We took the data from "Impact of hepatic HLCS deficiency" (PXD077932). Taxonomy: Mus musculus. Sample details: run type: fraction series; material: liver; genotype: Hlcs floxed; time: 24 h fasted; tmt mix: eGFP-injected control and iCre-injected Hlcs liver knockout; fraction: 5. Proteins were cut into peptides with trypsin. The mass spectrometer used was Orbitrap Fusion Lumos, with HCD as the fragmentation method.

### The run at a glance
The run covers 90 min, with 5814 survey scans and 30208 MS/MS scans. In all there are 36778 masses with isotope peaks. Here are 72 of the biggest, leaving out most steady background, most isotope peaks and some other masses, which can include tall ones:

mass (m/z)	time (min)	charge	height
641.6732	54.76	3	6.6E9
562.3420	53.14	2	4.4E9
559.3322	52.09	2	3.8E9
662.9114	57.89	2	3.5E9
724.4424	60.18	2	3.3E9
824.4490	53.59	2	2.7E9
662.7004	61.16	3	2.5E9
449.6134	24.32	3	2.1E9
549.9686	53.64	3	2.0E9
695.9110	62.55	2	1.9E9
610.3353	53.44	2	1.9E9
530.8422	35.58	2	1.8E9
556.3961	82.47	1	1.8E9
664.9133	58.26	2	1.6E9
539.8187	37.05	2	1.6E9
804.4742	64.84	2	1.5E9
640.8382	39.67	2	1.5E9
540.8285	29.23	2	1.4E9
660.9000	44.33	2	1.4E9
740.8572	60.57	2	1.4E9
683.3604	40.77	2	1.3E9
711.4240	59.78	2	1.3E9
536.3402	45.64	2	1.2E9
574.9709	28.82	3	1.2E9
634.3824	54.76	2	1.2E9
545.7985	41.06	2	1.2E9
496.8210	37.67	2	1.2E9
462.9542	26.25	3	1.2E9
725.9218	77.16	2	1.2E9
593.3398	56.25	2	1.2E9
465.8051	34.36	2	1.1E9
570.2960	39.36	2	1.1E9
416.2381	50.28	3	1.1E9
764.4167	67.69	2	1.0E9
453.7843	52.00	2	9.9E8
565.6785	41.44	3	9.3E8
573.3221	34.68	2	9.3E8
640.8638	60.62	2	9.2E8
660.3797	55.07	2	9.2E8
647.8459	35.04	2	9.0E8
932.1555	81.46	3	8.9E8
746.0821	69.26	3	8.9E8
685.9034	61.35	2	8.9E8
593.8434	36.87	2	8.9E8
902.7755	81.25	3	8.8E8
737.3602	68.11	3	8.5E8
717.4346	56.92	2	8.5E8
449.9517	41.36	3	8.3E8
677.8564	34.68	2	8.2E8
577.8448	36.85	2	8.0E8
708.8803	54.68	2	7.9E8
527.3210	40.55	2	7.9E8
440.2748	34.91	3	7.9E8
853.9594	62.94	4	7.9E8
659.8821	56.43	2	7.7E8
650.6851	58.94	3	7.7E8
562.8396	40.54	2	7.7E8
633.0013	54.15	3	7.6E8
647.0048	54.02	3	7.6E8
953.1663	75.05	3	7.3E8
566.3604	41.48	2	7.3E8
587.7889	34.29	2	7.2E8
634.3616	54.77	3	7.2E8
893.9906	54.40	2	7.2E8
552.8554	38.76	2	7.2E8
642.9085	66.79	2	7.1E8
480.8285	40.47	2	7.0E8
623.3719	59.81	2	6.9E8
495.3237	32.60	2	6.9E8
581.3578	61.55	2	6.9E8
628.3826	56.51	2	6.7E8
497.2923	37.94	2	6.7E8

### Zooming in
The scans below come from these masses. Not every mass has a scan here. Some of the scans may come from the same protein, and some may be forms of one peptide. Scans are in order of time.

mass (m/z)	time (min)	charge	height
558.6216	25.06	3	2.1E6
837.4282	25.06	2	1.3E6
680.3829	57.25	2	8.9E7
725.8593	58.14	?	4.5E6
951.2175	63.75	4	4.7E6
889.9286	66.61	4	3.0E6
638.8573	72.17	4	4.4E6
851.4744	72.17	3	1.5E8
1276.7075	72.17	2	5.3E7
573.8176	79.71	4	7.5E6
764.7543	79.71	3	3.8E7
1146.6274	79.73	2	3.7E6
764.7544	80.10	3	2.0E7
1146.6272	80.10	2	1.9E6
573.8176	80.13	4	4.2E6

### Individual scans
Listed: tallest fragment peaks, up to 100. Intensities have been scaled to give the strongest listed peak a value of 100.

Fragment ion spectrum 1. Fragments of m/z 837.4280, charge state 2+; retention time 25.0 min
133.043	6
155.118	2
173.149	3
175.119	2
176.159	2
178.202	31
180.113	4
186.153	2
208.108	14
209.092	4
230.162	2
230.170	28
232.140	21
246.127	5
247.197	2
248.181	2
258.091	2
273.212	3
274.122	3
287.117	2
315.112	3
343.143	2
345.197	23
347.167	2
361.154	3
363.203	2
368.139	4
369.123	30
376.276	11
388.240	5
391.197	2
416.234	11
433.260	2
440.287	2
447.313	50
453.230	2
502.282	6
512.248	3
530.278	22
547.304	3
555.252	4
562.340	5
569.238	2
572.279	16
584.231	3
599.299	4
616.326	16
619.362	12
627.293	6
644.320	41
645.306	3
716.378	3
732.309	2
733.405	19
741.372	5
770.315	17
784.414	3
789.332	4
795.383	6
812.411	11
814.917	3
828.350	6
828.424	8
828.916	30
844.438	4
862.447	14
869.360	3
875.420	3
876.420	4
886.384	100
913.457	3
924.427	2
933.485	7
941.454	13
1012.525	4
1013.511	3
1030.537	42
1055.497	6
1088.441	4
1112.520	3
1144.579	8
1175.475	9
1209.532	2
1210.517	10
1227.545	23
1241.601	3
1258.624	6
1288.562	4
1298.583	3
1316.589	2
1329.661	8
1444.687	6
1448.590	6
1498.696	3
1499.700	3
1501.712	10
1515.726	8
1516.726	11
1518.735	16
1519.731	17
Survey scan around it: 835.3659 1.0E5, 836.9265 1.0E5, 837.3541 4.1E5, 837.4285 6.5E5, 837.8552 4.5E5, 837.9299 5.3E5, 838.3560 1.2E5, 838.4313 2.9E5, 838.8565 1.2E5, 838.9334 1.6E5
Ranking:
1. (+229.16)-DANNPAENGDAK(+229.16) (confident)
Source protein: Non-histone chromosomal protein HMG-17 (Hmgn2, P09602)
Ions assigned:
376.276  y1
447.313  y2
562.340  y3
619.362  y4
733.405  y5
862.447  y6
933.485  y7
1030.537  y8
1144.579  y9
1258.624  y10
1329.661  y11
345.197  b1
416.234  b2
530.278  b3
644.320  b4
741.372  b5
812.411  b6
941.454  b7
1055.497  b8
1112.520  b9
1227.545  b10
1298.583  b11
716.378  y5-NH3
844.438  y6-H2O
1012.525  y8-H2O
1013.511  y8-NH3
1241.601  y10-NH3
627.293  b4-NH3
795.383  b6-NH3
924.427  b7-NH3
1209.532  b10-H2O
1210.517  b10-NH3
388.240  a2
502.282  a3
616.326  a4
784.414  a6
913.457  a7
828.424  prec-H2O^2
828.916  prec-NH3^2
584.231  internal PAENGD
230.170  intact tag

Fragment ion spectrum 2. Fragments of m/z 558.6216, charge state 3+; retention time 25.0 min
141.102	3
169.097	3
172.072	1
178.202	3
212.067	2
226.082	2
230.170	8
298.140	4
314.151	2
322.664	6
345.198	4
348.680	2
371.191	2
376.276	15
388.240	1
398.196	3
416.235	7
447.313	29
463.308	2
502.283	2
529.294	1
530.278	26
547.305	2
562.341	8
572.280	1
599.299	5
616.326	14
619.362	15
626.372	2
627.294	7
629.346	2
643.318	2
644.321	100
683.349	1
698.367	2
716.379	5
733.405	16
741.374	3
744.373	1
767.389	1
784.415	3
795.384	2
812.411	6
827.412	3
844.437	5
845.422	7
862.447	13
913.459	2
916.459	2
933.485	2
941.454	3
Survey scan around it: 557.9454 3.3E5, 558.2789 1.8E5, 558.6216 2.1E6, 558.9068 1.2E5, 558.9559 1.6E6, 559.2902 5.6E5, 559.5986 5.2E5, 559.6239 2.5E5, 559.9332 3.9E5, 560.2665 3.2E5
Same neutral mass as scan 1, in a different charge state and at about the same time. The peaks in common include scan 1's b7, y1, y2, y3, y4, y5, y6 and y7.
Ranking:
1. (+229.16)-DANNPAENGDAK(+229.16) (confident)
Source protein: Non-histone chromosomal protein HMG-17 (Hmgn2, P09602)
Ions assigned:
376.276  y1
447.313  y2
562.341  y3
619.362  y4
733.405  y5
862.447  y6
933.485  y7
345.198  b1
416.235  b2
530.278  b3
644.321  b4
741.374  b5
812.411  b6
941.454  b7
716.379  y5-NH3
844.437  y6-H2O
845.422  y6-NH3
916.459  y7-NH3
627.294  b4-NH3
795.384  b6-NH3
388.240  a2
502.283  a3
616.326  a4
784.415  a6
913.459  a7
141.102  internal PA-CO
169.097  internal PA
172.072  internal NG
298.140  internal PAE
230.170  intact tag

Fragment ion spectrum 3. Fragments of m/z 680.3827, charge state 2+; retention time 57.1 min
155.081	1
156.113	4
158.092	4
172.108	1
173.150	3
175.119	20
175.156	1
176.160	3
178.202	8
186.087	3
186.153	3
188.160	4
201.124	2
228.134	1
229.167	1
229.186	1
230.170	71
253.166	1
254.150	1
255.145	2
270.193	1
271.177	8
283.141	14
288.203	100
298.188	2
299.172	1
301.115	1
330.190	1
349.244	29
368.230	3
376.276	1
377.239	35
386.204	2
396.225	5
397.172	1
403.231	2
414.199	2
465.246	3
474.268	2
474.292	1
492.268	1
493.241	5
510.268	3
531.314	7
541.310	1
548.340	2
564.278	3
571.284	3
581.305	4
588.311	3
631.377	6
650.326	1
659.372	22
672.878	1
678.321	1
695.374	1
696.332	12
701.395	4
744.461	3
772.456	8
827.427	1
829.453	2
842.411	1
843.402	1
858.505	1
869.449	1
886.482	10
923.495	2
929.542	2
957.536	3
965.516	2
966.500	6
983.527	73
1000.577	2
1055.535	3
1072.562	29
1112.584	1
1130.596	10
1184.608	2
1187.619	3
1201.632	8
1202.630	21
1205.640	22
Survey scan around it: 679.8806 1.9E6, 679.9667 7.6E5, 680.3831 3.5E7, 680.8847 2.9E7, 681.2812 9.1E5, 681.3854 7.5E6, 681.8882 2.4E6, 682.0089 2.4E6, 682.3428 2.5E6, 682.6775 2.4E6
Ranking:
1. (+229.16)-FPGQLNADLR (confident)
Source protein: Tubulin beta-2A chain (Tubb2a, Q7TMM9) (or a close relative)
Ions assigned:
175.119  y1
288.203  y2
403.231  y3
474.268  y4
588.311  y5
701.395  y6
829.453  y7
983.527  y9
492.268  y9^2
377.239  b1
474.292  b2
531.314  b3
659.372  b4
772.456  b5
957.536  b7
1072.562  b8
158.092  y1-NH3
270.193  y2-H2O
271.177  y2-NH3
386.204  y3-NH3
571.284  y5-NH3
869.449  y8-NH3
965.516  y9-H2O
966.500  y9-NH3
1055.535  b8-NH3
349.244  a1
631.377  a4
744.461  a5
929.542  a7
155.081  internal PG
186.087  internal GQ
228.134  internal LN
283.141  internal PGQ
299.172  internal GQL
301.115  internal NAD
396.225  internal PGQL
414.199  internal LNAD
510.268  internal PGQLN
581.305  internal PGQLNA
230.170  intact tag

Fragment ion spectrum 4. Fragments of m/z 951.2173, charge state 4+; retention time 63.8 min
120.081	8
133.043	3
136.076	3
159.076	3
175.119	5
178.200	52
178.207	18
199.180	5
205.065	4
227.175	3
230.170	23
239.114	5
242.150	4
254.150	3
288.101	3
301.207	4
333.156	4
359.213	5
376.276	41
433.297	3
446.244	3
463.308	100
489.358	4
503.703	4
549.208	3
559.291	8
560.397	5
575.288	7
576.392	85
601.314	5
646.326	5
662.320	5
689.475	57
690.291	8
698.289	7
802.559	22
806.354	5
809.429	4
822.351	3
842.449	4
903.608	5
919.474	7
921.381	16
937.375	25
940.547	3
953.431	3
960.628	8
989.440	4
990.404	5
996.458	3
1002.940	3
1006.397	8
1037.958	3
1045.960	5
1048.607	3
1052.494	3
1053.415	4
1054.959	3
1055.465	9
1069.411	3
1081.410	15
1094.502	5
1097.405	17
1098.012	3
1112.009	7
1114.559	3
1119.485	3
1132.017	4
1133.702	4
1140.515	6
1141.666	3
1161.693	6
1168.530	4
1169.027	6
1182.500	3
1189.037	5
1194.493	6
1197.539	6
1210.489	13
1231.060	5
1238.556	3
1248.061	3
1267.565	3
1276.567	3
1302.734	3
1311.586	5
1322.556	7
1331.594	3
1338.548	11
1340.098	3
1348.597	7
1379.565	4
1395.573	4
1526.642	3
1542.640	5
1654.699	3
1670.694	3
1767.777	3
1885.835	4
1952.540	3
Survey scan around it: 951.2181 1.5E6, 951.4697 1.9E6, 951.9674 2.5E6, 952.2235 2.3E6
Ranking:
1. (+229.16)-ESESC(+57.02)DC(+57.02)LQGFQLTHSLGGGTGSGM(+15.99)GTLLISK(+229.16) (confident)
Source protein: Tubulin beta-2A chain (Tubb2a, Q7TMM9) (or a close relative)
Ions assigned:
376.276  y1
463.308  y2
576.392  y3
689.475  y4
802.559  y5
903.608  y6
960.628  y7
359.213  b1
446.244  b2
575.288  b3
662.320  b4
822.351  b5
937.375  b6
1097.405  b7
1210.489  b8
1338.548  b9
1395.573  b10
1542.640  b11
1670.694  b12
1054.959  b16^2
1168.530  b19^2
1002.940  b15-NH3^2
1045.960  b16-H2O^2
1238.556  b21-H2O^2
1267.565  b22-NH3^2
1069.411  a7
1182.500  a8
159.076  internal GT
199.180  internal LL-CO
205.065  internal GM(+15.99)
227.175  internal LL
239.114  internal TH
242.150  internal LQ
333.156  internal QGF
120.081  Imm-F
133.043  Imm-C(cam)
230.170  intact tag
1169.027  b19^2+i

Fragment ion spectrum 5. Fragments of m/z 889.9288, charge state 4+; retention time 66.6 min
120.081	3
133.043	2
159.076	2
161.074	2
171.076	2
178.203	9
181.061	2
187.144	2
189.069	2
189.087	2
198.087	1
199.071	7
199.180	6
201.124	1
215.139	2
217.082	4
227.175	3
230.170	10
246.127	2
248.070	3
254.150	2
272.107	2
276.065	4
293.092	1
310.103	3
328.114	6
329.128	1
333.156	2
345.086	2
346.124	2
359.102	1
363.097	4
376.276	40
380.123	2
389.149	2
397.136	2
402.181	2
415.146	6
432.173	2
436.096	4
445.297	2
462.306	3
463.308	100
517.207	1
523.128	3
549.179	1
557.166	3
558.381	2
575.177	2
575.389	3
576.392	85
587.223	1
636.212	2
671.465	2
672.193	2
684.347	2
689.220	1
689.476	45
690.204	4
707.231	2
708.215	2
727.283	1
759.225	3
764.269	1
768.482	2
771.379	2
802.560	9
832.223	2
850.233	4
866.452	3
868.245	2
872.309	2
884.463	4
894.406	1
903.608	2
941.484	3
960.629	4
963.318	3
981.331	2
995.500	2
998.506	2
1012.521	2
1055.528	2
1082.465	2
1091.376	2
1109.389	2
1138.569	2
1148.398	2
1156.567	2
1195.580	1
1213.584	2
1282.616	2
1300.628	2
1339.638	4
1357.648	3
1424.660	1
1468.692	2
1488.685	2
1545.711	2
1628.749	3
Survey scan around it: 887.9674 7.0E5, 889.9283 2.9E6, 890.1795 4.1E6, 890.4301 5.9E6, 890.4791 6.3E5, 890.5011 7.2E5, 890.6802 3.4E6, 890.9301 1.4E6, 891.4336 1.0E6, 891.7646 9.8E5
Against scan 4, this peptide measures about 245.15 Da lighter. Recurring here: that scan's y1, y2, y3, y4, y5, y6 and y7.
Ranking:
1. ESESC(+57.02)DC(+57.02)LQGFQLTHSLGGGTGSGMGTLLISK(+229.16) (fairly confident)
Source protein: Tubulin beta-2A chain (Tubb2a, Q7TMM9) (or a close relative)
Ions assigned:
376.276  y1
463.308  y2
576.392  y3
689.476  y4
802.560  y5
903.608  y6
960.629  y7
217.082  b2
346.124  b3
708.215  b6
868.245  b7
981.331  b8
1109.389  b9
1082.465  b20^2
445.297  y2-H2O
558.381  y3-H2O
671.465  y4-H2O
199.071  b2-H2O
328.114  b3-H2O
415.146  b4-H2O
575.177  b5-H2O
690.204  b6-H2O
850.233  b7-H2O
963.318  b8-H2O
1091.376  b9-H2O
1148.398  b10-H2O
189.087  a2
159.076  internal GT
161.074  internal GM-CO
187.144  internal LT-CO
189.069  internal GM
199.180  internal LL-CO
201.124  internal SL
215.139  internal LT
227.175  internal LL
248.070  internal SC(+57.02)
276.065  internal C(+57.02)D
333.156  internal QGF
345.086  internal SC(+57.02)D-H2O
363.097  internal SC(+57.02)D
389.149  internal DC(+57.02)L
402.181  internal C(+57.02)LQ
436.096  internal C(+57.02)DC(+57.02)
517.207  internal DC(+57.02)LQ
523.128  internal SC(+57.02)DC(+57.02)
549.179  internal C(+57.02)DC(+57.02)L
120.081  Imm-F
133.043  Imm-C(cam)
230.170  intact tag

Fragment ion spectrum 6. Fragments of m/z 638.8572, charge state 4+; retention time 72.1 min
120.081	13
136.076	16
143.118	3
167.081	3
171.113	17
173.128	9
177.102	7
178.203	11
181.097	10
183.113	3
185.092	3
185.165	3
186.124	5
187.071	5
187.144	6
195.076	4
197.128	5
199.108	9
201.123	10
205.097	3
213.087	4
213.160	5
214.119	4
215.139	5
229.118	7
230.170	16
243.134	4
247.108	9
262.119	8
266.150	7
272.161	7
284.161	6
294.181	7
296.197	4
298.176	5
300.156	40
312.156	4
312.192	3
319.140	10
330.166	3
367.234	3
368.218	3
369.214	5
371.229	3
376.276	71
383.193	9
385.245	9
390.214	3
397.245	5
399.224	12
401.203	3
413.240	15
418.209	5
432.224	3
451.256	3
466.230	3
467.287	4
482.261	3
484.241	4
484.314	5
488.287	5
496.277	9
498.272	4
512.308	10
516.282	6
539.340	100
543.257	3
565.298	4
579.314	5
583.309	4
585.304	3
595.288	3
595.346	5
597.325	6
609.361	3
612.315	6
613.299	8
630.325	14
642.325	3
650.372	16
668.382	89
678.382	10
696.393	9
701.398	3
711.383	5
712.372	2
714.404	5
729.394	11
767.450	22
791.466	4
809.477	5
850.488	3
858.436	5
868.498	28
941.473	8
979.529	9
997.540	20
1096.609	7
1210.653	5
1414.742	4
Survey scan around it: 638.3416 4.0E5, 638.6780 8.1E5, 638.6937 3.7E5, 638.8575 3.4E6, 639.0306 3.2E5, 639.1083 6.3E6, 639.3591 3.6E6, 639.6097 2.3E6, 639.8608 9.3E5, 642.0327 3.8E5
Ranking:
1. LGEIVTTIPTIGFNVETVEYK(+229.16) (confident)
Source protein: ADP-ribosylation factor 1 (Arf1, P84078) (or a close relative)
Ions assigned:
376.276  y1
539.340  y2
668.382  y3
767.450  y4
868.498  y5
997.540  y6
1096.609  y7
1210.653  y8
1414.742  y10
171.113  b2
300.156  b3
413.240  b4
512.308  b5
714.404  b7
650.372  y3-H2O
850.488  y5-H2O
979.529  y6-H2O
595.346  b6-H2O
696.393  b7-H2O
809.477  b8-H2O
143.118  a2
272.161  a3
385.245  a4
484.314  a5
173.128  internal VT-CO
177.102  internal GF-CO
181.097  internal PT-H2O
183.113  internal VT-H2O
185.165  internal IV-CO
186.124  internal NV-CO
187.071  internal GE
187.144  internal TI-CO
197.128  internal TI-H2O
199.108  internal PT
201.123  internal VT
205.097  internal GF
213.160  internal IV
214.119  internal NV
215.139  internal TI
229.118  internal VE
243.134  internal EI
262.119  internal FN
294.181  internal TIP-H2O
312.156  internal VET-H2O
312.192  internal TIP
319.140  internal GFN
330.166  internal VET
369.214  internal PTIG
399.224  internal GEIV
418.209  internal GFNV
432.224  internal IGFN
516.282  internal PTIGF
630.325  internal PTIGFN
120.081  Imm-F
136.076  Imm-Y
230.170  intact tag

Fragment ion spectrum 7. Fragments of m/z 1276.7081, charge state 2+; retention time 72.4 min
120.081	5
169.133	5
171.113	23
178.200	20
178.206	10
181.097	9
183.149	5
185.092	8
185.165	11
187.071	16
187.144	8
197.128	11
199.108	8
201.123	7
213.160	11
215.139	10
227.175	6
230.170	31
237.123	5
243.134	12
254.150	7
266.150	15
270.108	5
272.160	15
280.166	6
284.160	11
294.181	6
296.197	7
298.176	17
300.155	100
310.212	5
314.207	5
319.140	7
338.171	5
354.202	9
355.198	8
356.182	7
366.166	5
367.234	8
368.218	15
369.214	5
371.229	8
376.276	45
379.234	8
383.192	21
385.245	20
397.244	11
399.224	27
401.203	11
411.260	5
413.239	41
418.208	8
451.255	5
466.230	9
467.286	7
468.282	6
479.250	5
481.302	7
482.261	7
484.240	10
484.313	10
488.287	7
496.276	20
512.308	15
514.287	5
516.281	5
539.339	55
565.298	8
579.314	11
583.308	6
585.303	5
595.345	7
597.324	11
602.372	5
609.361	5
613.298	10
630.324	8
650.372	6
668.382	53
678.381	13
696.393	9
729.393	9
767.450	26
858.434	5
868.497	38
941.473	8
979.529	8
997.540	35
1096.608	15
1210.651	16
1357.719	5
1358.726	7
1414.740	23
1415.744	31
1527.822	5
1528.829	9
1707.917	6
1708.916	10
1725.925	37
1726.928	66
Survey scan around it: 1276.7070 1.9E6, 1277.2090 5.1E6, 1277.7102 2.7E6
The same neutral mass as scan 6, in a different charge state and at about the same time. The peaks in common include that scan's y2, y3, y4, y5, y6, y7, y8 and y10.
Ranking:
1. LGEIVTTIPTIGFNVETVEYK(+229.16) (confident)
Source protein: ADP-ribosylation factor 1 (Arf1, P84078) (or a close relative)
Ions assigned:
376.276  y1
539.339  y2
668.382  y3
767.450  y4
868.497  y5
997.540  y6
1096.608  y7
1210.651  y8
1357.719  y9
1414.740  y10
1527.822  y11
1725.925  y13
171.113  b2
300.155  b3
413.239  b4
512.308  b5
650.372  y3-H2O
979.529  y6-H2O
1707.917  y13-H2O
595.345  b6-H2O
696.393  b7-H2O
272.160  a3
385.245  a4
484.313  a5
181.097  internal PT-H2O
185.165  internal IV-CO
187.071  internal GE
187.144  internal TI-CO
197.128  internal TI-H2O
199.108  internal PT
201.123  internal VT
213.160  internal IV
215.139  internal TI
243.134  internal EI
296.197  internal IVT-H2O
314.207  internal IVT
319.140  internal GFN
369.214  internal PTIG
399.224  internal GEIV
418.208  internal GFNV
516.281  internal PTIGF
630.324  internal PTIGFN
120.081  Imm-F
230.170  intact tag
1358.726  y9+i
1415.744  y10+i
1528.829  y11+i
1708.916  y13-H2O+i
1726.928  y13+i

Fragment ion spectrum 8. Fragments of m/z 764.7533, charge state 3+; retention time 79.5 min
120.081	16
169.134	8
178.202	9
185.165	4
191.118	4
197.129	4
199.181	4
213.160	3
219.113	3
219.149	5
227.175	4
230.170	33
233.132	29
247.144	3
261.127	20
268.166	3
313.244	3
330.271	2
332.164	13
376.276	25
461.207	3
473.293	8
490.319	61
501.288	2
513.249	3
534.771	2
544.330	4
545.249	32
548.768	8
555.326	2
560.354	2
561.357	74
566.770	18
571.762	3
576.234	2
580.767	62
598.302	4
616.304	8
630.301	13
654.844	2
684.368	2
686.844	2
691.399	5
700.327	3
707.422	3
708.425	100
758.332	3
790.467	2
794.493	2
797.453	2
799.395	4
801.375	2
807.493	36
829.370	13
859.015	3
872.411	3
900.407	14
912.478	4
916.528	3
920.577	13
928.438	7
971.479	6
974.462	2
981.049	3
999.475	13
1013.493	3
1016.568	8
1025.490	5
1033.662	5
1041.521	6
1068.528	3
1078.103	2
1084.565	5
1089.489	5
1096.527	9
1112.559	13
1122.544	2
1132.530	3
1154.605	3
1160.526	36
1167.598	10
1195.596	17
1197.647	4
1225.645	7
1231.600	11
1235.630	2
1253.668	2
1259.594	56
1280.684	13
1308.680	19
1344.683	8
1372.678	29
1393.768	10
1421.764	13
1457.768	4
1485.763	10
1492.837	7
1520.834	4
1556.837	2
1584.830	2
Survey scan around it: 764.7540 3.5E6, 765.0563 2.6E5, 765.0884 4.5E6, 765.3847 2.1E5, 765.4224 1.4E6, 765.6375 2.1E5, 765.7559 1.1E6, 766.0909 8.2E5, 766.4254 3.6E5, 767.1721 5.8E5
Ranking:
1. M(+15.99)LAEDELRDAVLLVFANK(+229.16) (confident)
Source protein: ADP-ribosylation factor 1 (Arf1, P84078) (or a close relative)
Ions assigned:
376.276  y1
490.319  y2
561.357  y3
708.425  y4
807.493  y5
920.577  y6
1033.662  y7
794.493  y12^2
859.015  y13^2
916.528  y14^2
981.049  y15^2
1016.568  y16^2
261.127  b2
332.164  b3
461.207  b4
576.234  b5
974.462  b8
1089.489  b9
545.249  b9^2
1160.526  b10
580.767  b10^2
1259.594  b11
630.301  b11^2
1372.678  b12
686.844  b12^2
1485.763  b13
1584.830  b14
473.293  y2-NH3
544.330  y3-NH3
691.399  y4-NH3
790.467  y5-NH3
197.129  b2-CH4SO
268.166  b3-CH4SO
1025.490  b9-CH4SO
1096.527  b10-CH4SO
571.762  b10-H2O^2
1195.596  b11-CH4SO
1308.680  b12-CH4SO
1421.764  b13-CH4SO
1520.834  b14-CH4SO
233.132  a2
1132.530  a10
1231.600  a11
1344.683  a12
1457.768  a13
1556.837  a14
185.165  internal VL-CO
191.118  internal FA-CO
199.181  internal LL-CO
213.160  internal VL
219.113  internal FA
219.149  internal VF-CO
227.175  internal LL
247.144  internal VF
120.081  Imm-F
230.170  intact tag

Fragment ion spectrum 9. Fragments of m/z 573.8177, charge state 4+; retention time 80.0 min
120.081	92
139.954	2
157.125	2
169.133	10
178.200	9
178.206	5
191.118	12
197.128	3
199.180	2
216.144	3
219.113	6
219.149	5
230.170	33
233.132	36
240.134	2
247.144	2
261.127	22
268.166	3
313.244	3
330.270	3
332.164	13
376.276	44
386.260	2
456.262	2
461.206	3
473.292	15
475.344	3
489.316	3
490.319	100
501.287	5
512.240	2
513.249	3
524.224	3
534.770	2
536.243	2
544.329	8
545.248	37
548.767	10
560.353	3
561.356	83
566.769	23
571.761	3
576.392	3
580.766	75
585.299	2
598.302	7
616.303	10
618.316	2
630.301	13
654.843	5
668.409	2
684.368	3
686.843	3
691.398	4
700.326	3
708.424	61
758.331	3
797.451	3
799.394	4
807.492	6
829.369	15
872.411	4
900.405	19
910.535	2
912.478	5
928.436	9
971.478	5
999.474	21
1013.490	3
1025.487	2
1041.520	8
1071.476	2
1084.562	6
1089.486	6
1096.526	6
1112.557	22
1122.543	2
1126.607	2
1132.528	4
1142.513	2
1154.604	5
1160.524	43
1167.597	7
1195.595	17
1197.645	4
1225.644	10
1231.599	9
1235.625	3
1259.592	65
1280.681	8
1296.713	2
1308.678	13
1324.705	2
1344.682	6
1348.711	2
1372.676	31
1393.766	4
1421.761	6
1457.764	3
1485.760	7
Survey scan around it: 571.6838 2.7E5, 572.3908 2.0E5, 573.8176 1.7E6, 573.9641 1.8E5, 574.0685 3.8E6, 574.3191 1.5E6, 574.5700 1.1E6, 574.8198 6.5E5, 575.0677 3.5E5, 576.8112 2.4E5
Same neutral mass as scan 8, at another charge and at about the same time. Shared peaks include that scan's b12, b12^2, b13, y1, y2, y3, y4 and y5.
Ranking:
1. M(+15.99)LAEDELRDAVLLVFANK(+229.16) (confident)
Source protein: ADP-ribosylation factor 1 (Arf1, P84078) (or a close relative)
Ions assigned:
376.276  y1
490.319  y2
561.356  y3
708.424  y4
807.492  y5
261.127  b2
332.164  b3
461.206  b4
1089.486  b9
545.248  b9^2
1160.524  b10
580.766  b10^2
1259.592  b11
630.301  b11^2
1372.676  b12
686.843  b12^2
1485.760  b13
473.292  y2-NH3
544.329  y3-NH3
691.398  y4-NH3
197.128  b2-CH4SO
268.166  b3-CH4SO
1025.487  b9-CH4SO
1071.476  b9-H2O
536.243  b9-H2O^2
1096.526  b10-CH4SO
1142.513  b10-H2O
571.761  b10-H2O^2
1195.595  b11-CH4SO
1308.678  b12-CH4SO
1421.761  b13-CH4SO
233.132  a2
1132.528  a10
1231.599  a11
1344.682  a12
1457.764  a13
191.118  internal FA-CO
219.113  internal FA
219.149  internal VF-CO
247.144  internal VF
120.081  Imm-F
230.170  intact tag

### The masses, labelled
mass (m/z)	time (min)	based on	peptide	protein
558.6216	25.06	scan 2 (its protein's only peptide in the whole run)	(+229.16)-DANNPAENGDAK(+229.16)	Hmgn2 (rests on one peptide)
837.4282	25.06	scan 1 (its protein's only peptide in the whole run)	(+229.16)-DANNPAENGDAK(+229.16)	Hmgn2 (rests on one peptide)
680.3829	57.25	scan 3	(+229.16)-FPGQLNADLR	Tubb2a (or a close relative)
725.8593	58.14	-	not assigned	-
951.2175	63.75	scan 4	(+229.16)-ESESC(+57.02)DC(+57.02)LQGFQLTHSLGGGTGSGM(+15.99)GTLLISK(+229.16)	Tubb2a (or a close relative)
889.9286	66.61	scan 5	ESESC(+57.02)DC(+57.02)LQGFQLTHSLGGGTGSGMGTLLISK(+229.16)	Tubb2a (or a close relative)
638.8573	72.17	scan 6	LGEIVTTIPTIGFNVETVEYK(+229.16)	Arf1 (or a close relative)
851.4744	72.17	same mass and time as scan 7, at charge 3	LGEIVTTIPTIGFNVETVEYK(+229.16)	Arf1 (or a close relative)
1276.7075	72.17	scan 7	LGEIVTTIPTIGFNVETVEYK(+229.16)	Arf1 (or a close relative)
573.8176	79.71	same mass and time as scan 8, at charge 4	M(+15.99)LAEDELRDAVLLVFANK(+229.16)	Arf1 (or a close relative)
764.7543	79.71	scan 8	M(+15.99)LAEDELRDAVLLVFANK(+229.16)	Arf1 (or a close relative)
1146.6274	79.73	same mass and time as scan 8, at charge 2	M(+15.99)LAEDELRDAVLLVFANK(+229.16)	Arf1 (or a close relative)
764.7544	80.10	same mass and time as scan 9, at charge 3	M(+15.99)LAEDELRDAVLLVFANK(+229.16)	Arf1 (or a close relative)
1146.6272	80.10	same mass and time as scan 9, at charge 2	M(+15.99)LAEDELRDAVLLVFANK(+229.16)	Arf1 (or a close relative)
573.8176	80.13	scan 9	M(+15.99)LAEDELRDAVLLVFANK(+229.16)	Arf1 (or a close relative)

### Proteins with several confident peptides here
- Scans 3, 4 and 5: 2 peptides of Tubulin beta-2A chain (Tubb2a, Q7TMM9). These scans cover residues 123-154 and 242-251 of its 445 residues. Each could also come from a close relative.
- Scans 6, 7, 8 and 9: 2 peptides of ADP-ribosylation factor 1 (Arf1, P84078). These scans cover residues 39-59 and 110-127 of its 181 residues. Each could also come from a close relative.